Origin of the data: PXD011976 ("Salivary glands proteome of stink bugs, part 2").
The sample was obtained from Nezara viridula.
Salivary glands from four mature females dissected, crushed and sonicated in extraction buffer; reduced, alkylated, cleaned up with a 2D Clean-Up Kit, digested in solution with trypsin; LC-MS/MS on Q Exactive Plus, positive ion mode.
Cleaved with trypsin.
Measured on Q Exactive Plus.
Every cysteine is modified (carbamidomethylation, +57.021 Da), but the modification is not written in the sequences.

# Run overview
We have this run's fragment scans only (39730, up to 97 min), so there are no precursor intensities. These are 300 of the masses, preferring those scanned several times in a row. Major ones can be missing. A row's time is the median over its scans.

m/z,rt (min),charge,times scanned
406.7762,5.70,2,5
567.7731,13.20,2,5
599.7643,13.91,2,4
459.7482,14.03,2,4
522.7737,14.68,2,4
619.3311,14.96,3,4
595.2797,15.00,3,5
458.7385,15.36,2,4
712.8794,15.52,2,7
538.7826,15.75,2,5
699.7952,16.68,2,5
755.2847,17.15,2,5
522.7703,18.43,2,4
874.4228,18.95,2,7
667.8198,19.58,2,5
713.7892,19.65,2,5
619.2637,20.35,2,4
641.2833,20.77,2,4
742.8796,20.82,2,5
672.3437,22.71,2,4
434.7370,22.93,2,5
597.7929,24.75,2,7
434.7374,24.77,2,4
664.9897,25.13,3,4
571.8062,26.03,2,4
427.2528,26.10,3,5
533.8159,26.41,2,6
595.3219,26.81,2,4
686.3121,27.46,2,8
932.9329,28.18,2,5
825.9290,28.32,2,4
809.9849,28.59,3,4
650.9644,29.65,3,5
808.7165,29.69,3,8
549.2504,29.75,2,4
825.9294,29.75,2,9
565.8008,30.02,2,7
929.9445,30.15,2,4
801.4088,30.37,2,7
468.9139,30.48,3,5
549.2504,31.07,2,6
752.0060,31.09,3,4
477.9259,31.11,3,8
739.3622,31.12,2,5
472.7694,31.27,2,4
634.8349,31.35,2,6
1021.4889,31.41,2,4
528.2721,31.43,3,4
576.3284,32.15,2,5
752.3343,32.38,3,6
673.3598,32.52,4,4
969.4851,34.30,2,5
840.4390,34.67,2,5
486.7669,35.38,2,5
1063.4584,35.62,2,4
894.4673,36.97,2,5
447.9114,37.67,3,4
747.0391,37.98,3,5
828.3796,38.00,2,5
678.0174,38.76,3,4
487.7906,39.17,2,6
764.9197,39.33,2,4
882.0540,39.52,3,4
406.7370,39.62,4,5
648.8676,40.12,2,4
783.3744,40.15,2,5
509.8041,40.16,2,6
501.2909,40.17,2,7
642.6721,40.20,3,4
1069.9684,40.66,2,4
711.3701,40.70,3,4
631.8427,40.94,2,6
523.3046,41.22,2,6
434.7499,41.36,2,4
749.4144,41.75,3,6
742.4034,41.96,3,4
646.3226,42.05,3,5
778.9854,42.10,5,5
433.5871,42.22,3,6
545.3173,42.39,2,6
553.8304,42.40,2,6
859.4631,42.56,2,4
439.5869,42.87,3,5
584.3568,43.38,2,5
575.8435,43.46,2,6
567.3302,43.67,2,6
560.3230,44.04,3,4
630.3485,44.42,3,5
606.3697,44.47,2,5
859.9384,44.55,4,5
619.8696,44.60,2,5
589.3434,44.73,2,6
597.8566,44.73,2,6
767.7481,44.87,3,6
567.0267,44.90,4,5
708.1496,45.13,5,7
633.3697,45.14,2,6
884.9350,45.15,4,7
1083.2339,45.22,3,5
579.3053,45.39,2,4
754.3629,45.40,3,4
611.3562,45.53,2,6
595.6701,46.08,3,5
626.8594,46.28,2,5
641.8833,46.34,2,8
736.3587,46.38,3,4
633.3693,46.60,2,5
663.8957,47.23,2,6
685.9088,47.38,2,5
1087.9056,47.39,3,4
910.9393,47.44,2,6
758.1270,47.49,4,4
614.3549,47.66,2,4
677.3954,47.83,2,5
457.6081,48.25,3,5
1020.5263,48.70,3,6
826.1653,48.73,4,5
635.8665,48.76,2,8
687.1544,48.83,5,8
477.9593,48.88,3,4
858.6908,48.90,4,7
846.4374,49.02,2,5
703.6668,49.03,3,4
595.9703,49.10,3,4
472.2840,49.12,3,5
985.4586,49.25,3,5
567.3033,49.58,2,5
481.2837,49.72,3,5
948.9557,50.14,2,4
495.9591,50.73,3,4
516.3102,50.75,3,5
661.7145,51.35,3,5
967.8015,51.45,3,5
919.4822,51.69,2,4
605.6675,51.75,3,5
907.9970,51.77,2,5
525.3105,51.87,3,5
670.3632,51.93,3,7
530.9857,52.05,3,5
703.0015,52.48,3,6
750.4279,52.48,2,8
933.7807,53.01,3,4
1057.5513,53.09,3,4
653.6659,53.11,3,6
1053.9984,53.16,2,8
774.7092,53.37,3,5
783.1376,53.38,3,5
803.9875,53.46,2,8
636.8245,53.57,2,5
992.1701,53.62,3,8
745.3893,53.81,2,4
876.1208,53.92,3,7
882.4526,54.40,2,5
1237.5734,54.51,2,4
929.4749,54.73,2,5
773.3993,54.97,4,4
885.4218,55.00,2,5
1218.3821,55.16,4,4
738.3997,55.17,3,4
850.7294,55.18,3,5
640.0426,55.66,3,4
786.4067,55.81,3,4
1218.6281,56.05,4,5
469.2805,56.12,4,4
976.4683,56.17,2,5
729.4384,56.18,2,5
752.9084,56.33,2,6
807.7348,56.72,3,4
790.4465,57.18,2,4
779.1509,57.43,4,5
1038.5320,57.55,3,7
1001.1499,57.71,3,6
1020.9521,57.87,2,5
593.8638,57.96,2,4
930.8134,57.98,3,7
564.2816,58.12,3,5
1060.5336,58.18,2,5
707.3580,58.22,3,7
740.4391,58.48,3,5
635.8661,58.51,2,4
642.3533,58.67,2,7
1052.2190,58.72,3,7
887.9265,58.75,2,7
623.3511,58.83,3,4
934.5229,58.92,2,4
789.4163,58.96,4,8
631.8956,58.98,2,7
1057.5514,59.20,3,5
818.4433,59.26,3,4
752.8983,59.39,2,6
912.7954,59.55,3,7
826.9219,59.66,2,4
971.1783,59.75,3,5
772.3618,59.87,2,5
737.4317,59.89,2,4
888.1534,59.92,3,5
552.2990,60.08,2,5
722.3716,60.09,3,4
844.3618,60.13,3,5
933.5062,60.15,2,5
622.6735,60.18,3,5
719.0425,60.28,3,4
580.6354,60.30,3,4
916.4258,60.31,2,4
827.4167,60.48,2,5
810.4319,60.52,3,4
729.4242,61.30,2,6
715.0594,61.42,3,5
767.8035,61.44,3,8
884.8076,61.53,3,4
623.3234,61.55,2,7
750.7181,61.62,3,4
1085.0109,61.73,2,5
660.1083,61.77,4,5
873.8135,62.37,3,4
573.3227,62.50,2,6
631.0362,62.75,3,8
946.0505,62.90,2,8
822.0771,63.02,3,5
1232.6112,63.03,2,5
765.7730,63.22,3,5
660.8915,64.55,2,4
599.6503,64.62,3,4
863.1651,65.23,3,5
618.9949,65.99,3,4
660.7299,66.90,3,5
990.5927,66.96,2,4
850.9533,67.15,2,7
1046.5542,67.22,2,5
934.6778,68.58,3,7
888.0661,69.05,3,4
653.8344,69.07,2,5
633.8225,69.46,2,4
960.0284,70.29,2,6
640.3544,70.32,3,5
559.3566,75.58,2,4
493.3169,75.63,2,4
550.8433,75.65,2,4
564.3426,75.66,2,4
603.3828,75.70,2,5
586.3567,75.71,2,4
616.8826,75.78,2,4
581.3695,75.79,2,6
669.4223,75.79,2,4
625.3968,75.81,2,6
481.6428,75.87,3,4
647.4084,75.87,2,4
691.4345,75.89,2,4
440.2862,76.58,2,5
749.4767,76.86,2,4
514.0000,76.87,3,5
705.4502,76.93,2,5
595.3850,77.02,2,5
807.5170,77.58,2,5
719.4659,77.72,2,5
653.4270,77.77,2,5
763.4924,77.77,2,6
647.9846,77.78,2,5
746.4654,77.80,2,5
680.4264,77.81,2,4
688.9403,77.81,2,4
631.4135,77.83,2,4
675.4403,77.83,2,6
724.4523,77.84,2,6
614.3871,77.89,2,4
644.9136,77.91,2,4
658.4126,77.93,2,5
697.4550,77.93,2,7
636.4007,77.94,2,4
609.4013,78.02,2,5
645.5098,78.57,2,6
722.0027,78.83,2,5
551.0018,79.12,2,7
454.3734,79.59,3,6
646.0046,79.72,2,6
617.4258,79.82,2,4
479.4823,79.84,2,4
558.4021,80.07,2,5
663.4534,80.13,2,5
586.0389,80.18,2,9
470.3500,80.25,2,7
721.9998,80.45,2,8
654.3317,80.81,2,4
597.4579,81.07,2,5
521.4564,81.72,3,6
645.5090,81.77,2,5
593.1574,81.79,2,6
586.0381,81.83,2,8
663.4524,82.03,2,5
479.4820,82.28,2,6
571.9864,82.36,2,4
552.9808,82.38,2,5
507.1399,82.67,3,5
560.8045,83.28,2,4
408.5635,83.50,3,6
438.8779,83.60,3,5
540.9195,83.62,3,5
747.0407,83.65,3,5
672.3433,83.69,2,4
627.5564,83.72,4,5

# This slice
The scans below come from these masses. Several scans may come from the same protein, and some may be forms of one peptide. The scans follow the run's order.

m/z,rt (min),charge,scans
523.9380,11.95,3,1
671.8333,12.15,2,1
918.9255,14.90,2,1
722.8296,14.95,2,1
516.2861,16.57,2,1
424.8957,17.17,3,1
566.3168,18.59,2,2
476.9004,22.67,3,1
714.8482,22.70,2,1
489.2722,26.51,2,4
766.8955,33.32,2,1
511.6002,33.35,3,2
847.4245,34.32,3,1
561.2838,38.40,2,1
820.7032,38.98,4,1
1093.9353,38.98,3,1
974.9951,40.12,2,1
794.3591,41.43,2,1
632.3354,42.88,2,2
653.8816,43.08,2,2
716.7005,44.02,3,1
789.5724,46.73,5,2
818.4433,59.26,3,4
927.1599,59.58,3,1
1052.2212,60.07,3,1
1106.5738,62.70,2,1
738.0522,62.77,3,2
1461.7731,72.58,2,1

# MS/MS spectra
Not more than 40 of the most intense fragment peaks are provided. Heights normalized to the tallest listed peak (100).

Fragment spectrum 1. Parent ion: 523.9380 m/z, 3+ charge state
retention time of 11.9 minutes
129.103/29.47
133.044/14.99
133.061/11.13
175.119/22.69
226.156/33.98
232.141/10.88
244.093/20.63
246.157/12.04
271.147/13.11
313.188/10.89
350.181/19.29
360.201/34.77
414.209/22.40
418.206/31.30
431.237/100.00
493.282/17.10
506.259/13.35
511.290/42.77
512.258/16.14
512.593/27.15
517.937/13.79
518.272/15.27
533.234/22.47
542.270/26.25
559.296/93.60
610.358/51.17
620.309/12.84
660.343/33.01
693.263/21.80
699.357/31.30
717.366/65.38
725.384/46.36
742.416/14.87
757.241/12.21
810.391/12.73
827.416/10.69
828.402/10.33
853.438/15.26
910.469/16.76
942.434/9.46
Fragment matches: y1 +R 175.119 | y2 +A 246.157 | y3 +N 360.201 | y4 +A 431.237 | y5 +Q 559.296 | y6 +T 660.343 | y7 +G 717.366 | b2 +KP 226.156 | b3 +S 313.188 | b5 +PT 511.290 | b6 +V 610.358 | b7 +D 725.384 | b8 +Q 853.438 | b9 +G 910.469 | b10^2+ +T 506.259 | y4-NH3 414.209 | y5-NH3 542.270 | y7-H2O 699.357 | y7-H2O^2+ 350.181 | y8-H2O 827.416 | y8-NH3 828.402 | y9-H2O 942.434 | y12-H2O^2+ 620.309 | b5-H2O 493.282 | prec-H2O^3+ 517.937 | internal DQ 244.093 | prec-H2O^3+ 13C 518.272
Top candidate: KPSPTVDQGTQANAR [99%]
Source protein: Protein LSM14 homolog B (NEZAVI_LOCUS8923, A0A9P0HCZ5)

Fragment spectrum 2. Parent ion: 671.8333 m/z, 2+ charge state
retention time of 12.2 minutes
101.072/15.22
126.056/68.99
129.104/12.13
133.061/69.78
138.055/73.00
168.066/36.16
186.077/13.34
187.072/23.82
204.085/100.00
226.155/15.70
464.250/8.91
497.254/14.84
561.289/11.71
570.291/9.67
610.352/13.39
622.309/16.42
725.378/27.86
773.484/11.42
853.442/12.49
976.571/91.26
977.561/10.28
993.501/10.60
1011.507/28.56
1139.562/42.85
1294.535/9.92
Compared with scan 1, the neutral mass is about 227.14 Da lighter. Shared peaks include scan 1's b2, b6, b7 and b8. Moved by the same mass: that scan's y3 to 133.061 (y1 here).
Fragment matches: y1 +N 133.061 | b2 +KP 226.155 | b6 610.352 | b7 +D 725.378 | b8 +Q 853.442 | b10 +GT 1011.507 | b11 +Q 1139.562 | b11^2+ 570.291 | y2-NH3 187.072 | b10-H2O 993.501 | b10-H2O^2+ 497.254 | b11-H2O^2+ 561.289 | imm(Q) 101.072
Top candidate: KPSPTVDQGTQAN [99%]
Source protein: Protein LSM14 homolog B (NEZAVI_LOCUS8923, A0A9P0HCZ5)

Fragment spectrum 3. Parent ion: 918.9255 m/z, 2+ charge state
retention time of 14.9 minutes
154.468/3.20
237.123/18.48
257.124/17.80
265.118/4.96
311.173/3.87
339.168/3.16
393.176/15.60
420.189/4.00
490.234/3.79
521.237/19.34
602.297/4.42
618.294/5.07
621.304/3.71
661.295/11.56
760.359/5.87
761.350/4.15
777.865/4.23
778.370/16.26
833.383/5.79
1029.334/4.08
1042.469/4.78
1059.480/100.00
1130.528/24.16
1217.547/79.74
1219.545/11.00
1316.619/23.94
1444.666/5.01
Fragment matches: y6 490.234 | y7 +Q 618.294 | y9 +SQ 833.383 | y11 +PE 1059.480 | y12 +A 1130.528 | y13 +S 1217.547 | y14 +V 1316.619 | y15 +Q 1444.666 | b2 +TY 265.118 | b3 +Q 393.176 | b4 +Q 521.237 | b7 +VSA 778.370 | b11 1219.545 | y16-H2O^2+ 777.865 | b5-H2O 602.297 | b7-H2O 760.359 | b7-NH3 761.350 | a2 237.123 | internal QQ 257.124 | internal YQQ 420.189
Top candidate: TYQQVSAPESQQGGSGGR [99%]
Source protein: Protein LSM14 homolog B (NEZAVI_LOCUS8923, A0A9P0HCZ5)

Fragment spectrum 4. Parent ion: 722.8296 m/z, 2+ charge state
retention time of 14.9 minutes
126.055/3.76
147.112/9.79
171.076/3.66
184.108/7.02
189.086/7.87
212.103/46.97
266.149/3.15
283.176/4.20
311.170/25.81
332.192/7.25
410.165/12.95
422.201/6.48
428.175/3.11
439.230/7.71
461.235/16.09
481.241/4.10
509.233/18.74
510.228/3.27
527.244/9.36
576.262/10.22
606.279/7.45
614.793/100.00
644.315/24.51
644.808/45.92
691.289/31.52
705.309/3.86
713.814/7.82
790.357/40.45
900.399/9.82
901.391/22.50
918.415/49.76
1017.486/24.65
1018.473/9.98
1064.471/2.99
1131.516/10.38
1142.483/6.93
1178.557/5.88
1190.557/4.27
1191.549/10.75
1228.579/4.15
Fragment matches: y1 +K 147.112 | y3 +GQ 332.192 | y4 +E 461.235 | y5 +D 576.262 | y6 +D 691.289 | y7 +V 790.357 | y8 +Q 918.415 | y9 +V 1017.486 | y10 +N 1131.516 | y11 +P 1228.579 | y11^2+ 614.793 | b4 428.175 | b5 +V 527.244 | y8-H2O 900.399 | y8-NH3 901.391 | y11-NH3^2+ 606.279 | b4-H2O 410.165 | b5-H2O 509.233 | a2 189.086 | internal PN-CO 184.108 | internal PN 212.103 | internal PNV 311.170 | internal PNVQ 439.230
Top candidate: ESPNVQVDDEGQK [99%]
Source protein: HTH La-type RNA-binding domain-containing protein (NEZAVI_LOCUS5205, A0A9P0H3S8)

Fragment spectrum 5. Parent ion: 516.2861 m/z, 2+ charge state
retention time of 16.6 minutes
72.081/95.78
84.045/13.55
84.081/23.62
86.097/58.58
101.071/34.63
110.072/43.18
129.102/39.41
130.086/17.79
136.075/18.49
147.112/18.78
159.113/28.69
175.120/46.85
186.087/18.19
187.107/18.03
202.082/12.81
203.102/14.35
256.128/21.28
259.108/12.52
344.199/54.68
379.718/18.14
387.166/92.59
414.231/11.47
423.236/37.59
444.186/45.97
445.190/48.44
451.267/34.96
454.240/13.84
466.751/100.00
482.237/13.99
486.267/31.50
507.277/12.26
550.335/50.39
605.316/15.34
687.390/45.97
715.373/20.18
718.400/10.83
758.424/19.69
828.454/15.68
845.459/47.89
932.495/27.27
Fragment matches: y1 +R 175.120 | y3 +YL 451.267 | y4 +V 550.335 | y5 +H 687.390 | y5^2+ 344.199 | y6 +A 758.424 | y6^2+ 379.718 | y7 +S 845.459 | y7^2+ 423.236 | y8 +S 932.495 | y8^2+ 466.751 | b2 +VS 187.107 | b5 +SAH 482.237 | y7-H2O^2+ 414.231 | b3-H2O 256.128 | a2 159.113 | a5 454.240 | prec-H2O^2+ 507.277 | imm(V) 72.081 | imm(L/I) 86.097 | imm(H) 110.072 | imm(Y) 136.075
Top candidate: VSSAHVYLR [99%]
Source protein: Coiled-coil domain-containing protein 25 (NEZAVI_LOCUS79, A0A9P0E017)

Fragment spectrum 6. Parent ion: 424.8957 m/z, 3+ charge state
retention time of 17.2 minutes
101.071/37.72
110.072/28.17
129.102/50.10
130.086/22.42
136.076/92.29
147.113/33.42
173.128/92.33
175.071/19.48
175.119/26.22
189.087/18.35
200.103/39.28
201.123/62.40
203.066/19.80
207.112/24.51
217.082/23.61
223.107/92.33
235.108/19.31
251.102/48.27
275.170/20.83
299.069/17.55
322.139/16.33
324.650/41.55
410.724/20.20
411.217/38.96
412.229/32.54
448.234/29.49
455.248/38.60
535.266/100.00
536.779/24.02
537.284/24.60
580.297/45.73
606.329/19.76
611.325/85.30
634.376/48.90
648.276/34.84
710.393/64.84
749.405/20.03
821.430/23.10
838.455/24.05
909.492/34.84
Fragment matches: y1 +K 147.113 | y2 +Q 275.170 | y3 +H 412.229 | y5 +AQ 611.325 | y6 +V 710.393 | y7 +Q 838.455 | y8 +A 909.492 | y8^2+ 455.248 | y9^2+ +Y 536.779 | y10^2+ +S 580.297 | b2 +LS 201.123 | y1-H2O 129.102 | y1-NH3 130.086 | y7-NH3 821.430 | y7-NH3^2+ 411.217 | a2 173.128 | internal AQ 200.103 | internal YA-CO 207.112 | internal SY-CO 223.107 | internal YA 235.108 | internal SY 251.102 | internal SYA 322.139 | imm(Q) 101.071 | imm(H) 110.072 | imm(Y) 136.076 | y9^2+ 13C 537.284
Top candidate: LSYAQVAQHQK [99%]
Source protein: HTH La-type RNA-binding domain-containing protein (NEZAVI_LOCUS5205, A0A9P0H3S8)

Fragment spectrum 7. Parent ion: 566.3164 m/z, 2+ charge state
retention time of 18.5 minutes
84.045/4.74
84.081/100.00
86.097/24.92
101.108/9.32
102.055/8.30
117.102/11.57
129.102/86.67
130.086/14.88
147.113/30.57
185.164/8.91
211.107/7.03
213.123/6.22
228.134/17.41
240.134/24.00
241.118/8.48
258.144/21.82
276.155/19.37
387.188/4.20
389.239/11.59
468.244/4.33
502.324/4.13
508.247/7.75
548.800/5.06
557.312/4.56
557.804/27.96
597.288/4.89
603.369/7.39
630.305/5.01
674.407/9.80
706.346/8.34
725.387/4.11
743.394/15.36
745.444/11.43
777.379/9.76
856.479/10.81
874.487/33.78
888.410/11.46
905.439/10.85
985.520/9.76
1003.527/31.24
Fragment matches: y1 +K 147.113 | y2 +E 276.155 | y3 +I 389.239 | y7 874.487 | y8 +E 1003.527 | b2 +KE 258.144 | b6 743.394 | b7 +I 856.479 | b8 +E 985.520 | y1-H2O 129.102 | y1-NH3 130.086 | b2-H2O 240.134 | b2-NH3 241.118 | b4-H2O 468.244 | b5-H2O 597.288 | b6-H2O 725.387 | a1 101.108 | prec-H2O^2+ 557.312 | prec-NH3^2+ 557.804 | imm(E-H2O) 84.045 | imm(K-NH3) 84.081 | imm(L/I) 86.097 | imm(E) 102.055
Top candidate: KEIDEKIEK [99%]
Source protein: Cytochrome P450 (NEZAVI_LOCUS9357, A0A9P0MPD4)

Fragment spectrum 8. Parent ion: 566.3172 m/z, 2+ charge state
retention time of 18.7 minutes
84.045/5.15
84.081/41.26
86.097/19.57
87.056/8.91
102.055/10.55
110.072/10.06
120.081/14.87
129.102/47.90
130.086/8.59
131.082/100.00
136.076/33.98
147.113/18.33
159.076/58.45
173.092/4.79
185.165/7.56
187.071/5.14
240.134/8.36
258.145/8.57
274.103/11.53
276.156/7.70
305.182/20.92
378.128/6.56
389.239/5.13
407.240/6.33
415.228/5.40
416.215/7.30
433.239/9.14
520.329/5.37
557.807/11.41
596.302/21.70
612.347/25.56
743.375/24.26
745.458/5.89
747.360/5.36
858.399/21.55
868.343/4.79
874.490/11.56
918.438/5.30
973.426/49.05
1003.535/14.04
The same precursor as scan 7 and at about the same time. Recurring here: scan 7's b2, y1, y2, y3, y7 and y8.
Fragment matches: y1 +K 147.113 | y2 +E 276.156 | y3 +I 389.239 | y7 874.490 | y8 +E 1003.535 | b2 +KE 258.145 | y1-H2O 129.102 | y1-NH3 130.086 | b2-H2O 240.134 | prec-NH3^2+ 557.807 | imm(E-H2O) 84.045 | imm(K-NH3) 84.081 | imm(L/I) 86.097 | imm(E) 102.055
Top candidate: KEIDEKIEK [99%]
Source protein: Cytochrome P450 (NEZAVI_LOCUS9357, A0A9P0MPD4)
Likely co-fragmented peptide: SADDFYQGTK/2 at m/z 566.25, with b2 159.076 | b3 274.103 | y3 305.182 | y4 433.239 | y5 596.302 | y6 743.375 | y7 858.399 | y8 973.426

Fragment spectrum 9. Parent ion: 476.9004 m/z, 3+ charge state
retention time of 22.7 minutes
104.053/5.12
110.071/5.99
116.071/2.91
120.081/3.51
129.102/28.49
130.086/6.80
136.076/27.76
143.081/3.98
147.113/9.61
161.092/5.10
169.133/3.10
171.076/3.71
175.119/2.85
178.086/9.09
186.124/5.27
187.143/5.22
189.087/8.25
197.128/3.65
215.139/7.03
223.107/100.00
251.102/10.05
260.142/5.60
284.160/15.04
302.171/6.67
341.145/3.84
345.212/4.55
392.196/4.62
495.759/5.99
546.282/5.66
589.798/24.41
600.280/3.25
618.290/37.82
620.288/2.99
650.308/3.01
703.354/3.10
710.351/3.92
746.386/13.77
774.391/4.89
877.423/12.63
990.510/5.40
Fragment matches: y1 +K 147.113 | y3 +NM 392.196 | y5 +PE 618.290 | y6 +K 746.386 | y7 +M 877.423 | y8 +L 990.510 | y8^2+ 495.759 | y9^2+ +T 546.282 | y10^2+ +S 589.798 | b2 +SY 251.102 | y1-H2O 129.102 | y1-NH3 130.086 | y2-H2O 260.142 | y5-H2O 600.280 | a2 223.107 | internal ST-CO 161.092 | internal ST-H2O 171.076 | internal TL-CO 187.143 | internal ST 189.087 | internal TL-H2O 197.128 | internal TL 215.139 | internal STL-H2O 284.160 | internal STL 302.171 | internal PEN 341.145 | imm(M) 104.053 | imm(Y) 136.076
Top candidate: SYSTLMKPENMK [99%]
Source protein: Coiled-coil domain-containing protein 25 (NEZAVI_LOCUS79, A0A9P0E017)

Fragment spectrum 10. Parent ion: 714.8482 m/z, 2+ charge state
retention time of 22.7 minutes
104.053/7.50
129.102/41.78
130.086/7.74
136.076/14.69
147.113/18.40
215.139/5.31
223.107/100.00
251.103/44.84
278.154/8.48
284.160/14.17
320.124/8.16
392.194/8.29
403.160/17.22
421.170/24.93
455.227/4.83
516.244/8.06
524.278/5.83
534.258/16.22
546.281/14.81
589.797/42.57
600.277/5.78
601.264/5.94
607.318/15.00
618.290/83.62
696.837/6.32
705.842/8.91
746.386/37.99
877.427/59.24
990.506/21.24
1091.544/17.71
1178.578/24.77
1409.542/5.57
The same neutral mass as scan 9, at another charge and at about the same time. Recurring here: that scan's y1, y3, y5, y6, y7, y8, y9^2+ and y10^2+.
Fragment matches: y1 +K 147.113 | y2 +M 278.154 | y3 +N 392.194 | y5 +PE 618.290 | y6 +K 746.386 | y7 +M 877.427 | y8 +L 990.506 | y9 +T 1091.544 | y9^2+ 546.281 | y10 +S 1178.578 | y10^2+ 589.797 | b2 +SY 251.103 | y1-H2O 129.102 | y1-NH3 130.086 | y5-H2O 600.277 | y5-NH3 601.264 | b3-H2O 320.124 | b4-H2O 421.170 | b5-H2O 534.258 | a2 223.107 | prec-H2O^2+ 705.842 | internal TL 215.139 | imm(M) 104.053 | imm(Y) 136.076
Top candidate: SYSTLMKPENMK [99%]
Source protein: Coiled-coil domain-containing protein 25 (NEZAVI_LOCUS79, A0A9P0E017)

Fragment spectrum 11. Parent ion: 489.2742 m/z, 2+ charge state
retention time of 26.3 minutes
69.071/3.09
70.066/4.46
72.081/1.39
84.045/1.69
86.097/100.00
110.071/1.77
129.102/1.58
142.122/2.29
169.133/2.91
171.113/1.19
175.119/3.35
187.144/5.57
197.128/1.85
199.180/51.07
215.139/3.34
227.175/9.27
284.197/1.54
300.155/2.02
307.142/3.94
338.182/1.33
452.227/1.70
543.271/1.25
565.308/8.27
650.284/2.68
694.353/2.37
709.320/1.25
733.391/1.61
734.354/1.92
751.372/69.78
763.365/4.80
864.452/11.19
Fragment matches: y1 +R 175.119 | y2 +Y 338.182 | y3 +N 452.227 | y4 +L 565.308 | y5 +E 694.353 | y6 +G 751.372 | y7 +I 864.452 | b2 +II 227.175 | b3 +G 284.197 | y6-NH3 734.354 | a2 199.180 | internal IG 171.113 | internal IGE 300.155 | imm(E-H2O) 84.045 | imm(L/I) 86.097
Top candidate: IIGELNYR [99%]
Source protein: Uncharacterized protein (NEZAVI_LOCUS15232, A0A9P0HT63)

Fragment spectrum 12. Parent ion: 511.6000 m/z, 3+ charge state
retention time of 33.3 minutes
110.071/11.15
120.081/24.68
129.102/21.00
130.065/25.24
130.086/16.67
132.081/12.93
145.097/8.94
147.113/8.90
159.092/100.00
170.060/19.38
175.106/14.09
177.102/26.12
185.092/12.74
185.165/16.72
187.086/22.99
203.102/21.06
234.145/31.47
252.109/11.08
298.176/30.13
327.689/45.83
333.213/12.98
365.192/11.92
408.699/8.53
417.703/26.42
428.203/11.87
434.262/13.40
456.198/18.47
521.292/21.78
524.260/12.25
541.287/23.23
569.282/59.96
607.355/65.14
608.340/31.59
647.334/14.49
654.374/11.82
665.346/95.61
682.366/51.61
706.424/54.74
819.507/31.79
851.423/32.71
Fragment matches: y1 +K 147.113 | y2 +S 234.145 | y3 +V 333.213 | y4 +T 434.262 | y5 +S 521.292 | y7 +GS 665.346 | y8 +W 851.423 | b4 456.198 | b5 +L 569.282 | b6 +I 682.366 | y1-H2O 129.102 | y1-NH3 130.086 | y7-H2O 647.334 | y8-NH3^2+ 417.703 | b2-H2O 187.086 | a2 177.102 | a4 428.203 | a5 541.287 | a6 654.374 | internal NH 252.109 | internal NHL 365.192 | imm(H) 110.071 | imm(F) 120.081 | imm(W) 159.092
Top candidate: GFNHLIWGSSTVSK [99%]
Source protein: Uncharacterized protein (NEZAVI_LOCUS15232, A0A9P0HT63)

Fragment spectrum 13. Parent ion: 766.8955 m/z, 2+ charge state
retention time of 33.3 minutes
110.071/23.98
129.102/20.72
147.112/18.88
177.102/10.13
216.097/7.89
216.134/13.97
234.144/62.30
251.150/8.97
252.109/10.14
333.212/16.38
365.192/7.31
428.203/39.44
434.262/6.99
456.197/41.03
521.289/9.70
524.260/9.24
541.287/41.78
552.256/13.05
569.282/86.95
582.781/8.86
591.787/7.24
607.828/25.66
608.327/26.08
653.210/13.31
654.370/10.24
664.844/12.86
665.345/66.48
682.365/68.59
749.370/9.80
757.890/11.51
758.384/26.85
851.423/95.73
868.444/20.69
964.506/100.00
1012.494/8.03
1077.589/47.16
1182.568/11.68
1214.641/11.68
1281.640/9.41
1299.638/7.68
Same neutral mass as scan 12, at another charge and at about the same time. Shared peaks include that scan's b6, y1, y2, y3, y4, y5, y7 and y8.
Fragment matches: y1 +K 147.112 | y2 +S 234.144 | y3 +V 333.212 | y4 +T 434.262 | y5 +S 521.289 | y6 +S 608.327 | y7 +G 665.345 | y8 +W 851.423 | y9 +I 964.506 | y10 +L 1077.589 | y11 +H 1214.641 | y11^2+ 607.828 | y12^2+ +N 664.844 | b4 456.197 | b5 +L 569.282 | b6 +I 682.365 | b7 +W 868.444 | b9 +GS 1012.494 | b12 +STV 1299.638 | y1-H2O 129.102 | y2-H2O 216.134 | b5-NH3 552.256 | b11-H2O 1182.568 | b11-H2O^2+ 591.787 | b12-H2O 1281.640 | a2 177.102 | a4 428.203 | a5 541.287 | a6 654.370 | prec-H2O^2+ 757.890 | prec-NH3^2+ 758.384 | internal HL 251.150 | internal NH 252.109 | internal NHL 365.192 | imm(H) 110.071
Top candidate: GFNHLIWGSSTVSK [99%]
Source protein: Uncharacterized protein (NEZAVI_LOCUS15232, A0A9P0HT63)

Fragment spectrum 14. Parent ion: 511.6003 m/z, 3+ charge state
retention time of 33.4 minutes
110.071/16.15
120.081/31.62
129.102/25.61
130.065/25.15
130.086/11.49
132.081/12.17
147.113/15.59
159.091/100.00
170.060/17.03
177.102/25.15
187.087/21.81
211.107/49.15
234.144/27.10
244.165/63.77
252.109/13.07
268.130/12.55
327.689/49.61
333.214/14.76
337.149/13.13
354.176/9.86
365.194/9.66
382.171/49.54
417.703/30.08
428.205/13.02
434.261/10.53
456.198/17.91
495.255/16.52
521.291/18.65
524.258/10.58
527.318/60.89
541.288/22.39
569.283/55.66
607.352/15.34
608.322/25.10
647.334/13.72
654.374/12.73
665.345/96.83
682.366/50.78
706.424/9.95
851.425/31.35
The same precursor as scan 12 and at about the same time. Shared peaks include scan 12's b6, y1, y2, y3, y4, y5, y7 and y8.
Fragment matches: y1 +K 147.113 | y2 +S 234.144 | y3 +V 333.214 | y4 +T 434.261 | y5 +S 521.291 | y6 +S 608.322 | y7 +G 665.345 | y8 +W 851.425 | b4 456.198 | b5 +L 569.283 | b6 +I 682.366 | y1-H2O 129.102 | y1-NH3 130.086 | y7-H2O 647.334 | y8-NH3^2+ 417.703 | b2-H2O 187.087 | a2 177.102 | a4 428.205 | a5 541.288 | a6 654.374 | internal NH 252.109 | internal NHL 365.194 | imm(H) 110.071 | imm(F) 120.081 | imm(W) 159.091
Top candidate: GFNHLIWGSSTVSK [99%]
Source protein: Uncharacterized protein (NEZAVI_LOCUS15232, A0A9P0HT63)

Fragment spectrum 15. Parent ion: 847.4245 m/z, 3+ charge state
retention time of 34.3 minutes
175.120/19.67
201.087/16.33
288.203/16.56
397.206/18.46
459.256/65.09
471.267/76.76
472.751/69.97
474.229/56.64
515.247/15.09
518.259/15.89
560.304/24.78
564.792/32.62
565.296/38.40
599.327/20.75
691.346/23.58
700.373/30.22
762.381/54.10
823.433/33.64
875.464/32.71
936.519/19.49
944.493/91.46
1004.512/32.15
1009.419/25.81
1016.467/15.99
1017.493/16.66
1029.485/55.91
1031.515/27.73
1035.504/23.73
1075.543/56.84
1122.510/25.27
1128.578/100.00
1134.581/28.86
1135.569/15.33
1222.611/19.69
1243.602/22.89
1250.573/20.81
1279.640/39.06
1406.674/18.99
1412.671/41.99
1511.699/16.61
Fragment matches: y1 +R 175.120 | y4 +PAQ 471.267 | y5 +Q 599.327 | y6 +T 700.373 | y8 +PF 944.493 | y8^2+ 472.751 | y9 +S 1031.515 | y10 +P 1128.578 | y10^2+ 564.792 | y11 +D 1243.602 | y12 +Y 1406.674 | b4 397.206 | b6 +PA 565.296 | b12 1035.504 | b13 +V 1134.581 | b15 +YD 1412.671 | b12-H2O 1017.493 | b14-H2O 1279.640
Top candidate: TPPTPATTGPGGVYDPSPFTQPAQR [90%]
Source protein: HTH La-type RNA-binding domain-containing protein (NEZAVI_LOCUS5205, A0A9P0H3S8)

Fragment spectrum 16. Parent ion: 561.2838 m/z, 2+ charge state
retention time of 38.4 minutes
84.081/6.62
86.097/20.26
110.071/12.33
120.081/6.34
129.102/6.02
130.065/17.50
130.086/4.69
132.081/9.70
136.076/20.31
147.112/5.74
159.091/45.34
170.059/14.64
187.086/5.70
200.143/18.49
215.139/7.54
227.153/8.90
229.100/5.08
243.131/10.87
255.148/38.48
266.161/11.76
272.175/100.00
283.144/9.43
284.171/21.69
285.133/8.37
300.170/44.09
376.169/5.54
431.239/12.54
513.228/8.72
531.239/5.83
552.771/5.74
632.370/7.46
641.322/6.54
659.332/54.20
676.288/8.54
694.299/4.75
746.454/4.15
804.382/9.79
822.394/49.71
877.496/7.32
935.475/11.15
Fragment matches: y1 +K 147.112 | y2 +H 284.171 | y3 +F 431.239 | y5 +PM 659.332 | y6 +Y 822.394 | y7 +L 935.475 | b2 +WL 300.170 | y1-H2O 129.102 | y1-NH3 130.086 | y2-H2O 266.161 | a2 272.175 | prec-NH3^2+ 552.771 | internal PM 229.100 | internal FH 285.133 | internal PMF 376.169 | internal PMFH 513.228 | imm(K-NH3) 84.081 | imm(L/I) 86.097 | imm(H) 110.071 | imm(F) 120.081 | imm(Y) 136.076 | imm(W) 159.091
Top candidate: WLYPMFHK [99%]
Source protein: Uncharacterized protein (NEZAVI_LOCUS15232, A0A9P0HT63)

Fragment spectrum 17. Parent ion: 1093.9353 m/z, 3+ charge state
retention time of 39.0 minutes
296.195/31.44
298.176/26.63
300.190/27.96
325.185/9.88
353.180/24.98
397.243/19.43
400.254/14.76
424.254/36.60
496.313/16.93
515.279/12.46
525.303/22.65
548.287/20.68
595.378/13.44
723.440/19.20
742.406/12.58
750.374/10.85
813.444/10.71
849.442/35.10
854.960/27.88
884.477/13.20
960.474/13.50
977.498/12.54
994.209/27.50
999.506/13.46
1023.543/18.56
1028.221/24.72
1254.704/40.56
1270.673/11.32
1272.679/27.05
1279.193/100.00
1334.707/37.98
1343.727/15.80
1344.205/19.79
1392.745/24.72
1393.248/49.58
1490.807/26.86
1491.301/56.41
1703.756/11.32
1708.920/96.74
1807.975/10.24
Fragment matches: y11 1254.704 | y15 1708.920 | y15^2+ 854.960 | y16 +V 1807.975 | y18^2+ +TH 1023.543 | y23^2+ 1279.193 | y25^2+ +VQ 1392.745 | y27^2+ +PV 1490.807 | y27^3+ 994.209 | b3 +VVT 300.190 | b4 +P 397.243 | b5 +V 496.313 | b6 +V 595.378 | b7 +Q 723.440 | y23-NH3^2+ 1270.673 | y24-NH3^2+ 1334.707 | internal PVV 296.195 | internal VTP 298.176 | internal VQP 325.185 | internal PVVQ 424.254 | y25^2+ 13C 1393.248 | y27^2+ 13C 1491.301
Top candidate: VVTPVVQPTVVDTHVPTQQPTQQVELNVVK [90%]
Source protein: HTH La-type RNA-binding domain-containing protein (NEZAVI_LOCUS5205, A0A9P0H3S8)

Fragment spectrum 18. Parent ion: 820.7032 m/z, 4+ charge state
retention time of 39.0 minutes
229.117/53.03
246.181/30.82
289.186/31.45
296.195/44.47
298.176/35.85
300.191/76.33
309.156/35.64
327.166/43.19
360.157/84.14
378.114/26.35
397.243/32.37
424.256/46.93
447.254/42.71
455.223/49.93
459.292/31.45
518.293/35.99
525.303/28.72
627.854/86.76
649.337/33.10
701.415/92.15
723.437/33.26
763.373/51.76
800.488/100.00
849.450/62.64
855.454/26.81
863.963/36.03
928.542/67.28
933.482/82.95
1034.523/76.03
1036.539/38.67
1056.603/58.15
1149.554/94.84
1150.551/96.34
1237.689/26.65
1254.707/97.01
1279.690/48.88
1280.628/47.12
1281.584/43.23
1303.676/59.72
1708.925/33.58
The same neutral mass as scan 17, in a different charge state and at about the same time. Shared peaks include that scan's b3, b4, b7, y11 and y15.
Fragment matches: y2 +VK 246.181 | y4 +NV 459.292 | y6 +EL 701.415 | y7 +V 800.488 | y8 +Q 928.542 | y9 +Q 1056.603 | y11 +PT 1254.707 | y11^2+ 627.854 | y15 1708.925 | b3 +VVT 300.191 | b4 +P 397.243 | b7 +VVQ 723.437 | y11-NH3 1237.689 | internal PVV 296.195 | internal VTP 298.176 | internal QPT-H2O 309.156 | internal QPT 327.166 | internal PVVQ 424.256 | internal PTQQ 455.223
Top candidate: VVTPVVQPTVVDTHVPTQQPTQQVELNVVK [90%]
Source protein: HTH La-type RNA-binding domain-containing protein (NEZAVI_LOCUS5205, A0A9P0H3S8)
Likely co-fragmented peptide: LDMMDTGLNMAGTAAK/2 at m/z 820.38, with b2 229.117 | y3 289.186 | b3 360.157 | y5 447.254 | y6 518.293 | y7 649.337 | y8 763.373 | y10 933.482 | y11 1034.523 | y12 1149.554

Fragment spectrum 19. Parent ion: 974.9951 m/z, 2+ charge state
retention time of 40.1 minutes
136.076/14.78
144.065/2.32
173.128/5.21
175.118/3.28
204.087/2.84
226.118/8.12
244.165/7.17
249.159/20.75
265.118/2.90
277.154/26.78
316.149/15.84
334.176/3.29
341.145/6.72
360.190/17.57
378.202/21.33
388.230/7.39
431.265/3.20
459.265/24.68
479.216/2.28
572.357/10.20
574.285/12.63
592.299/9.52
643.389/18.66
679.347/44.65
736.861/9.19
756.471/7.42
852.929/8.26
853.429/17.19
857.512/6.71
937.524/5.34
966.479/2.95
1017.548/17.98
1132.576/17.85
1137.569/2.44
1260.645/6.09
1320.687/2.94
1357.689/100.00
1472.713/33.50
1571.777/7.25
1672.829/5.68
Fragment matches: y1 +R 175.118 | y3 +NV 388.230 | y4 +A 459.265 | y6 +AL 643.389 | y7 +I 756.471 | y8 +T 857.512 | y9 +C 1017.548 | y10 +D 1132.576 | y11 +Q 1260.645 | y12 +P 1357.689 | y12^2+ 679.347 | y13 +D 1472.713 | y13^2+ 736.861 | y14 +V 1571.777 | y15 +T 1672.829 | b2 +LY 277.154 | b3 +T 378.202 | b5 +VD 592.299 | b3-H2O 360.190 | b5-H2O 574.285 | a2 249.159 | prec-NH3^2+ 966.479 | internal PQ 226.118 | internal YT 265.118 | internal TVD 316.149 | internal DPQ 341.145 | internal YTVD 479.216 | imm(Y) 136.076
Top candidate: LYTVDPQDCTIALANVR [99%]
Source protein: Protein LSM14 homolog B (NEZAVI_LOCUS8923, A0A9P0HCZ5)

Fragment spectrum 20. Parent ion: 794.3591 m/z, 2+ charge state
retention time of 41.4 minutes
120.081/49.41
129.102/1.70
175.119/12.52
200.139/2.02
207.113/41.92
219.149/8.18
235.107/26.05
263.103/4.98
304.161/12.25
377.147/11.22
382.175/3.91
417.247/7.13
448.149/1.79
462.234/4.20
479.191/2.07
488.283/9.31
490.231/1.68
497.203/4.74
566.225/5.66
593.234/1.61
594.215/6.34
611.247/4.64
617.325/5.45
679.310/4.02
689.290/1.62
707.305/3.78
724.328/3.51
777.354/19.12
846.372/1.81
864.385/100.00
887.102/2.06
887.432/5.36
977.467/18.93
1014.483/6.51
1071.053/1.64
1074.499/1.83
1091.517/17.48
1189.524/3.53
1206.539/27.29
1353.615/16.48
Fragment matches: y1 +R 175.119 | y2 +E 304.161 | y3 +I 417.247 | y4 +A 488.283 | y5 +E 617.325 | y6 +C 777.354 | y7 +S 864.385 | y8 +I 977.467 | y9 +N 1091.517 | y10 +D 1206.539 | y11 +F 1353.615 | b2 +SF 235.107 | b3 +F 382.175 | b4 +D 497.203 | b5 +N 611.247 | b6 +I 724.328 | y7-H2O 846.372 | y10-NH3 1189.524 | b4-H2O 479.191 | b5-H2O 593.234 | b5-NH3 594.215 | b6-NH3 707.305 | a2 207.113 | internal FD 263.103 | internal FDN 377.147 | internal SCEA 448.149 | internal FDNI 490.231 | imm(F) 120.081
Top candidate: SFFDNISCEAIER [99%]
Source protein: Protein LSM14 homolog B (NEZAVI_LOCUS8923, A0A9P0HCZ5)

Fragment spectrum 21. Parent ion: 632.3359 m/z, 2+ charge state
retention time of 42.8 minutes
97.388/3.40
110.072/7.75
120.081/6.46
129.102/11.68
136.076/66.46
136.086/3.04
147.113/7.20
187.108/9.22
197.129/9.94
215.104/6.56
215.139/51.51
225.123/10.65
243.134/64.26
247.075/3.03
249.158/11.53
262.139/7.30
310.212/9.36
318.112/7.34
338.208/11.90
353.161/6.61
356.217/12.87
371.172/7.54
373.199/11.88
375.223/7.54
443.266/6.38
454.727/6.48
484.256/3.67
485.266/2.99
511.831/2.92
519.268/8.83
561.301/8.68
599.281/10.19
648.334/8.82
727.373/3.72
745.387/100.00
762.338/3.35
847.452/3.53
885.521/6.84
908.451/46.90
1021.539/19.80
Fragment matches: y1 +K 147.113 | y2 +D 262.139 | y3 +I 375.223 | y4 +W 561.301 | y5 +S 648.334 | y6 +P 745.387 | y6^2+ 373.199 | y7 +Y 908.451 | y7^2+ 454.727 | y8 +I 1021.539 | b2 +EL 243.134 | b3 +I 356.217 | y1-H2O 129.102 | y6-H2O 727.373 | b2-H2O 225.123 | b3-H2O 338.208 | a2 215.139 | internal PSW-H2O 353.161 | internal PSW 371.172 | internal PSWI 484.256 | internal PSWID 599.281 | imm(Y) 136.076
Top candidate: ELIYPSWIDK [99%]
Source protein: Uncharacterized protein (NEZAVI_LOCUS15232, A0A9P0HT63)

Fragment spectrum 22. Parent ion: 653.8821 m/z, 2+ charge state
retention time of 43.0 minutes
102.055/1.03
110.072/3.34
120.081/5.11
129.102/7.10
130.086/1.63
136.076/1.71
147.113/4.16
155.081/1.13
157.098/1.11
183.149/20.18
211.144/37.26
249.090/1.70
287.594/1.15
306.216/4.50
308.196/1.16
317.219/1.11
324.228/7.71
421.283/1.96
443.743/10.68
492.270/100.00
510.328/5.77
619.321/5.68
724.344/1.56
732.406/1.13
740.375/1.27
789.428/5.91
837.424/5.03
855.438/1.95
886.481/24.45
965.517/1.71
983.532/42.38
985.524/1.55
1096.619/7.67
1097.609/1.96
Fragment matches: y1 +K 147.113 | y3 +GL 317.219 | y7 619.321 | y8 +I 732.406 | y9 +G 789.428 | y10 +P 886.481 | y10^2+ 443.743 | y11 +P 983.532 | y11^2+ 492.270 | y12 +L 1096.619 | b2 +LP 211.144 | b3 +L 324.228 | b4 +P 421.283 | y1-H2O 129.102 | y1-NH3 130.086 | b3-H2O 306.216 | a2 183.149 | internal PG 155.081 | internal PLP 308.196
Top candidate: LPLPPGIGGGMGLK [99%]
Source protein: HTH La-type RNA-binding domain-containing protein (NEZAVI_LOCUS5205, A0A9P0H3S8)

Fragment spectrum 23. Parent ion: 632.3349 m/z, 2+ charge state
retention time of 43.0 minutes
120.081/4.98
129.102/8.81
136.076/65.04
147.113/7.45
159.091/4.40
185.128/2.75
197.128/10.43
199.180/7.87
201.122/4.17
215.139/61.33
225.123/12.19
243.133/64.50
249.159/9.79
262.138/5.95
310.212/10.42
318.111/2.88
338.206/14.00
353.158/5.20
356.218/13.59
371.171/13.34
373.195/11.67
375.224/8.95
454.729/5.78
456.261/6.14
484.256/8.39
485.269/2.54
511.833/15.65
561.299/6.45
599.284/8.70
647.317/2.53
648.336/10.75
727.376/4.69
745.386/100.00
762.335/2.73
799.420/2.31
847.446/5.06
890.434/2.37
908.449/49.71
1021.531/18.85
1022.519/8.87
The same precursor as scan 21 and at about the same time. Shared peaks include that scan's y3, y4, y5, y6, y6^2+, y7, y7^2+ and y8.
Fragment matches: y1 +K 147.113 | y2 +D 262.138 | y3 +I 375.224 | y4 +W 561.299 | y5 +S 648.336 | y6 +P 745.386 | y6^2+ 373.195 | y7 +Y 908.449 | y7^2+ 454.729 | y8 +I 1021.531 | b2 +EL 243.133 | b3 +I 356.218 | y1-H2O 129.102 | y6-H2O 727.376 | y7-H2O 890.434 | b2-H2O 225.123 | b3-H2O 338.206 | a2 215.139 | internal PSW-H2O 353.158 | internal PSW 371.171 | internal PSWI 484.256 | internal PSWID 599.284 | imm(Y) 136.076 | imm(W) 159.091
Top candidate: ELIYPSWIDK [99%]
Source protein: Uncharacterized protein (NEZAVI_LOCUS15232, A0A9P0HT63)

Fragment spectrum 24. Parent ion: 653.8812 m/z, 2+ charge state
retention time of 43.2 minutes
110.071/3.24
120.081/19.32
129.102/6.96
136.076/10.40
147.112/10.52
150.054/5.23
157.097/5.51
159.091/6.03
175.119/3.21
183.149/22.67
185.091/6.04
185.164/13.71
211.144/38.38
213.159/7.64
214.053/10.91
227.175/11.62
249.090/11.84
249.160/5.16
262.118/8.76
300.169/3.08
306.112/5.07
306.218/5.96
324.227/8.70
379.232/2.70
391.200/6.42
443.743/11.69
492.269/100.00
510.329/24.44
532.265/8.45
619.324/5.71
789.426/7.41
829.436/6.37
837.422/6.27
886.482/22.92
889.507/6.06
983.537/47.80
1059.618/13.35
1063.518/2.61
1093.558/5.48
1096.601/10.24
The same precursor as scan 22 and at about the same time. The peaks in common include scan 22's b3, y1, y7, y9, y10, y10^2+, y11 and y11^2+.
Fragment matches: y1 +K 147.112 | y7 619.324 | y9 +GI 789.426 | y10 +P 886.482 | y10^2+ 443.743 | y11 +P 983.537 | y11^2+ 492.269 | b2 +LP 211.144 | b3 +L 324.227 | y1-H2O 129.102 | b3-H2O 306.218 | a2 183.149
Top candidate: LPLPPGIGGGMGLK [90%]
Source protein: HTH La-type RNA-binding domain-containing protein (NEZAVI_LOCUS5205, A0A9P0H3S8)
Likely co-fragmented peptide: TM(+15.99)GIELHPPAII/2 at m/z 654.35, with b2 249.090 | b3 306.112 | y5 510.329 | y8 889.507 | y10 1059.618 | b10 1063.518

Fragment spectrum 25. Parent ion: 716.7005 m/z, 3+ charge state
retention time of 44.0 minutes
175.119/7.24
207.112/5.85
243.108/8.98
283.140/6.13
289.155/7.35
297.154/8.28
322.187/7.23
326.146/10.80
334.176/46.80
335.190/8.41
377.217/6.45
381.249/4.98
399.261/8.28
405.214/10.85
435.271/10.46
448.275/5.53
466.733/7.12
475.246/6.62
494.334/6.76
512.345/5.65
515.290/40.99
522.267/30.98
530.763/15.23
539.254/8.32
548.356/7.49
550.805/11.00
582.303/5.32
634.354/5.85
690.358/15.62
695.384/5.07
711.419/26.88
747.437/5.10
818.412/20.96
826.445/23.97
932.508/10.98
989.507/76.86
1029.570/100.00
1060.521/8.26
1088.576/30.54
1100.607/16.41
Fragment matches: y1 +R 175.119 | y2 +F 322.187 | y3 +L 435.271 | y4 +I 548.356 | y5 +Y 711.419 | y6 +D 826.445 | y7 +Y 989.507 | y8 +V 1088.576 | b3 +TSH 326.146 | b5 +PV 522.267 | b7 +PA 690.358 | b8 +Q 818.412 | b9^2+ +N 466.733 | b10 +Q 1060.521 | b10^2+ 530.763 | y6-NH3^2+ 405.214 | internal QN 243.108 | internal PAQ 297.154 | internal PAQNQ 539.254
Top candidate: TSHPVPAQNQVYDYILFR [99%]
Source protein: Protein LSM14 homolog B (NEZAVI_LOCUS8923, A0A9P0HCZ5)
Likely co-fragmented peptide: GLYAPGQLWLTSK/2 at m/z 717.39, with b3 334.176 | y3 335.190 | y4 448.275 | y5 634.354 | y6 747.437 | y9 1029.570 | y10 1100.607

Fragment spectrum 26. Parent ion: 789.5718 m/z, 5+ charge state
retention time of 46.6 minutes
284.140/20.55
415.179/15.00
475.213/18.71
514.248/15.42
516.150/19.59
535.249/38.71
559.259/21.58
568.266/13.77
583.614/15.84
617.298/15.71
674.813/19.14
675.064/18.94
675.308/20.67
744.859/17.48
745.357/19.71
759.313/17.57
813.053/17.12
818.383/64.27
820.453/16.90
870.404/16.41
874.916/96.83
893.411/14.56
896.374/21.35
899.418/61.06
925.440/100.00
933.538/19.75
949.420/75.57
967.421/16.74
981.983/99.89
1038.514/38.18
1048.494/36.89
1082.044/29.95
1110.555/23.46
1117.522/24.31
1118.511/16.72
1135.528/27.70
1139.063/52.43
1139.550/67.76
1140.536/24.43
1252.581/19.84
Fragment matches: none made
Top candidate: unassigned

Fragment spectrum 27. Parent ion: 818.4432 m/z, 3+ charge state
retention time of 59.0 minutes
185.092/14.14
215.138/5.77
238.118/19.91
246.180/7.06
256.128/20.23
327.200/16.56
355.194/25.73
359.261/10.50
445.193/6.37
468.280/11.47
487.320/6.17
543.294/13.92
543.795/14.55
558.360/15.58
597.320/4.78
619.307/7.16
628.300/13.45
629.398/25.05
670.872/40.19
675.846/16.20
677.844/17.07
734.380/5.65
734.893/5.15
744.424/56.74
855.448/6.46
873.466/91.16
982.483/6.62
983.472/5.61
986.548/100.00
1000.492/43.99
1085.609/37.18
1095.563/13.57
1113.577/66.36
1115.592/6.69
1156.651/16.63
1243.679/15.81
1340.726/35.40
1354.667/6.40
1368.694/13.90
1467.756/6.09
Fragment matches: y2 +VK 246.180 | y3 +L 359.261 | y4 +Q 487.320 | y5 +A 558.360 | y6 +A 629.398 | y7 +D 744.424 | y8 +E 873.466 | y9 +L 986.548 | y10 +V 1085.609 | y11 +A 1156.651 | y12 +S 1243.679 | y13 +P 1340.726 | y13^2+ 670.872 | b9 1000.492 | b10 +I 1113.577 | b13 +PSA 1368.694 | b14 +V 1467.756 | b14^2+ 734.380 | b16^2+ +LE 855.448 | b9-H2O 982.483 | b9-NH3 983.472 | b10-H2O 1095.563 | b13-H2O^2+ 675.846 | internal PS 185.092 | internal TI 215.138 | internal PSA-H2O 238.118 | internal PSA 256.128 | internal PSAV 355.194 | internal TIDD 445.193 | internal PSAVL 468.280 | internal PSAVLE 597.320
Top candidate: LKEGQTIDDIPSAVLEDAAQLVK [99%]
Source protein: Coiled-coil domain-containing protein 25 (NEZAVI_LOCUS79, A0A9P0E017)

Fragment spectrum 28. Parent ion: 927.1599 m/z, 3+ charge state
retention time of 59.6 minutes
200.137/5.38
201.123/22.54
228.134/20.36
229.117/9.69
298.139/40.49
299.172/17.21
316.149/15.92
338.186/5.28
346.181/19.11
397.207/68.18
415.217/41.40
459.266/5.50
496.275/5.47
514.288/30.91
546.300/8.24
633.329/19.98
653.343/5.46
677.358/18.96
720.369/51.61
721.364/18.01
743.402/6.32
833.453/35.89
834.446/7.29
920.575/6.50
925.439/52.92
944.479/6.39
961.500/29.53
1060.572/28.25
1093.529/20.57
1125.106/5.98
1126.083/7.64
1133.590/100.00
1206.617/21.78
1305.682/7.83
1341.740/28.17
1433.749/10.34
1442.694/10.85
Fragment matches: y3 +GNR 346.181 | y4 +I 459.266 | y5 +S 546.300 | y6 +S 633.329 | y7 +S 720.369 | y8 +L 833.453 | y9 +Q 961.500 | y10 +V 1060.572 | y13 +PAI 1341.740 | y21^2+ 1133.590 | b2 +DI 229.117 | b3 +S 316.149 | b4 +V 415.217 | b5 +V 514.288 | y9-NH3 944.479 | b3-H2O 298.139 | b4-H2O 397.207 | b5-H2O 496.275 | b12-H2O 1305.682 | a2 201.123 | internal VQ-CO 200.137 | internal VQ 228.134
Top candidate: DISVVPPTQLLCDPAIVQLSSSIGNR [99%]
Source protein: Protein LSM14 homolog B (NEZAVI_LOCUS8923, A0A9P0HCZ5)

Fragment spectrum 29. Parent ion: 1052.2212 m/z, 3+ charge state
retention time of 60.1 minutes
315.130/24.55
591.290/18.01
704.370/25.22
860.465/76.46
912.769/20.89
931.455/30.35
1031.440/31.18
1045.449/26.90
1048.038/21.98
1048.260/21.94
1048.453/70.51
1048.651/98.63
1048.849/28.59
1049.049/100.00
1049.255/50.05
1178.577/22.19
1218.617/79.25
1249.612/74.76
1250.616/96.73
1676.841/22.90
Fragment matches: none made
Top candidate: unknown

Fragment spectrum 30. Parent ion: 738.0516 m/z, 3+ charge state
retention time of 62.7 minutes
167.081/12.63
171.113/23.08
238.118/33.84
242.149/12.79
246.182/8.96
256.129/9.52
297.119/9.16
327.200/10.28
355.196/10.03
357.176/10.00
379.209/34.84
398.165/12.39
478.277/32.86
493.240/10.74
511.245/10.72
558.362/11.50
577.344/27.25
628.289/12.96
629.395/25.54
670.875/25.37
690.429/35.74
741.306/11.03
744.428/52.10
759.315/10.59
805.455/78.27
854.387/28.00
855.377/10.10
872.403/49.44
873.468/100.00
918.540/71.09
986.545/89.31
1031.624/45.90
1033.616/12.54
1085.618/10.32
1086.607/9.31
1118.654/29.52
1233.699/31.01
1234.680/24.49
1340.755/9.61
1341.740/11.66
Compared with scan 27, this peptide measures about 241.17 Da lighter. The peaks in common include that scan's y5, y6, y7, y8, y9, y10, y13 and y13^2+. Moved by the same mass: that scan's b9 to 759.315 (b7 here), b10 to 872.403 (b8 here).
Fragment matches: y2 +VK 246.182 | y5 +AQL 558.362 | y6 +A 629.395 | y7 +D 744.428 | y8 +E 873.468 | y9 +L 986.545 | y10 +V 1085.618 | y13 +PSA 1340.755 | y13^2+ 670.875 | b7 759.315 | b8 +I 872.403 | b3-H2O 297.119 | b4-H2O 398.165 | b5-H2O 511.245 | b7-H2O 741.306 | b8-H2O 854.387 | b8-NH3 855.377 | internal AV 171.113 | internal PSA-H2O 238.118 | internal QL 242.149 | internal PSA 256.129 | internal PSAV 355.196
Top candidate: EGQTIDDIPSAVLEDAAQLVK [90%]
Source protein: Coiled-coil domain-containing protein 25 (NEZAVI_LOCUS79, A0A9P0E017)

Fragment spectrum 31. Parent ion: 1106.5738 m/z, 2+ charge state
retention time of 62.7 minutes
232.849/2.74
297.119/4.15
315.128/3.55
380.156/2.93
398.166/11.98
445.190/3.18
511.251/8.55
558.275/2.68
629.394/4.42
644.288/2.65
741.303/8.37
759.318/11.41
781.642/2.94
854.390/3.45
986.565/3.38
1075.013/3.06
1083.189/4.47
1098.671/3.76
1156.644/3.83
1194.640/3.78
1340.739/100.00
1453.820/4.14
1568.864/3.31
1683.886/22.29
The same neutral mass as scan 30, at another charge and at about the same time. Recurring here: scan 30's b7, y6, y9 and y13.
Fragment matches: y6 629.394 | y9 +LED 986.565 | y11 +AV 1156.644 | y13 +PS 1340.739 | y14 +I 1453.820 | y15 +D 1568.864 | y16 +D 1683.886 | b3 +EGQ 315.128 | b6 +TID 644.288 | b7 +D 759.318 | b3-H2O 297.119 | b4-H2O 398.166 | b5-H2O 511.251 | b7-H2O 741.303 | b8-H2O 854.390 | internal TIDD 445.190
Top candidate: EGQTIDDIPSAVLEDAAQLVK [90%]
Source protein: Coiled-coil domain-containing protein 25 (NEZAVI_LOCUS79, A0A9P0E017)

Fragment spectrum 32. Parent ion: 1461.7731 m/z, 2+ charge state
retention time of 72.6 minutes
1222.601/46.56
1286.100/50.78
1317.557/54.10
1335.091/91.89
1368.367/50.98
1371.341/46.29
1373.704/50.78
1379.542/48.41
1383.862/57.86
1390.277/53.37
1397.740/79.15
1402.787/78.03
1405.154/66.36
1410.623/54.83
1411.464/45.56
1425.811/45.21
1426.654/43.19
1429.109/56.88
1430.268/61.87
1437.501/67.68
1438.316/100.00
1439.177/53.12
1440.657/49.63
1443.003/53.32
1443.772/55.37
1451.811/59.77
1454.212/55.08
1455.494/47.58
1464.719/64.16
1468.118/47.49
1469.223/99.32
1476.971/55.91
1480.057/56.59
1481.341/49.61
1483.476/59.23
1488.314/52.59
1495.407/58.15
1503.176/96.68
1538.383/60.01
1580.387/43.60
Fragment matches: none made
Top candidate: unidentified

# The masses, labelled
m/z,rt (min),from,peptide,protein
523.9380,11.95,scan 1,KPSPTVDQGTQANAR,Protein LSM14 homolog B (A0A9P0HCZ5)
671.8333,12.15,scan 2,KPSPTVDQGTQAN,Protein LSM14 homolog B (A0A9P0HCZ5)
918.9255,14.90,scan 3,TYQQVSAPESQQGGSGGR,Protein LSM14 homolog B (A0A9P0HCZ5)
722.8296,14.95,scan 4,ESPNVQVDDEGQK,HTH La-type RNA-binding domain-containing protein (A0A9P0H3S8)
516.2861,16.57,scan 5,VSSAHVYLR,Coiled-coil domain-containing protein 25 (A0A9P0E017)
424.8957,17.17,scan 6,LSYAQVAQHQK,HTH La-type RNA-binding domain-containing protein (A0A9P0H3S8)
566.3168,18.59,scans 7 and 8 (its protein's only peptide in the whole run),KEIDEKIEK,Cytochrome P450 (A0A9P0MPD4) (rests on one peptide)
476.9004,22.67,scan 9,SYSTLMKPENMK,Coiled-coil domain-containing protein 25 (A0A9P0E017)
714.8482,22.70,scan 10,SYSTLMKPENMK,Coiled-coil domain-containing protein 25 (A0A9P0E017)
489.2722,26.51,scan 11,IIGELNYR,Uncharacterized protein (A0A9P0HT63)
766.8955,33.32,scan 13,GFNHLIWGSSTVSK,Uncharacterized protein (A0A9P0HT63)
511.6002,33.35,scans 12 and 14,GFNHLIWGSSTVSK,Uncharacterized protein (A0A9P0HT63)
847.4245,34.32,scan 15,TPPTPATTGPGGVYDPSPFTQPAQR,HTH La-type RNA-binding domain-containing protein (A0A9P0H3S8)
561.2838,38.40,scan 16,WLYPMFHK,Uncharacterized protein (A0A9P0HT63)
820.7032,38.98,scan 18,VVTPVVQPTVVDTHVPTQQPTQQVELNVVK,HTH La-type RNA-binding domain-containing protein (A0A9P0H3S8)
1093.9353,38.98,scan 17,VVTPVVQPTVVDTHVPTQQPTQQVELNVVK,HTH La-type RNA-binding domain-containing protein (A0A9P0H3S8)
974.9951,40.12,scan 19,LYTVDPQDCTIALANVR,Protein LSM14 homolog B (A0A9P0HCZ5)
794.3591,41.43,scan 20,SFFDNISCEAIER,Protein LSM14 homolog B (A0A9P0HCZ5)
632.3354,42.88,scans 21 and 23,ELIYPSWIDK,Uncharacterized protein (A0A9P0HT63)
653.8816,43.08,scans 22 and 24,LPLPPGIGGGMGLK,HTH La-type RNA-binding domain-containing protein (A0A9P0H3S8)
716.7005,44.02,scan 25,TSHPVPAQNQVYDYILFR,Protein LSM14 homolog B (A0A9P0HCZ5)
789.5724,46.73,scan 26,no label,-
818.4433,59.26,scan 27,LKEGQTIDDIPSAVLEDAAQLVK,Coiled-coil domain-containing protein 25 (A0A9P0E017)
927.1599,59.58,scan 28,DISVVPPTQLLCDPAIVQLSSSIGNR,Protein LSM14 homolog B (A0A9P0HCZ5)
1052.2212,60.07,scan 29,no label,-
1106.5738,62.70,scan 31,EGQTIDDIPSAVLEDAAQLVK,Coiled-coil domain-containing protein 25 (A0A9P0E017)
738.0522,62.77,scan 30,EGQTIDDIPSAVLEDAAQLVK,Coiled-coil domain-containing protein 25 (A0A9P0E017)
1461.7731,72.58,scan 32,no label,-

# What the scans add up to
- Scans 1, 2, 3, 19, 20, 25 and 28: 7 peptides of Protein LSM14 homolog B (NEZAVI_LOCUS8923, A0A9P0HCZ5). These scans cover residues 27-43, 52-69, 75-100, 177-191, 227-244 and 362-374 of its 458 residues.
- Scans 4, 6, 15, 17, 18, 22 and 24: 5 peptides of HTH La-type RNA-binding domain-containing protein (NEZAVI_LOCUS5205, A0A9P0H3S8). These scans cover residues 144-156, 244-257, 262-286 and 539-579 of its 662 residues.
- Scans 5, 9, 10, 27, 30 and 31: 4 peptides of Coiled-coil domain-containing protein 25 (NEZAVI_LOCUS79, A0A9P0E017). These scans cover residues 44-75 and 198-209 of its 223 residues.
- Scans 11, 12, 13, 14, 16, 21 and 23: 4 peptides of Uncharacterized protein (NEZAVI_LOCUS15232, A0A9P0HT63). These scans cover residues 40-47, 115-124, 184-191 and 217-230 of its 248 residues.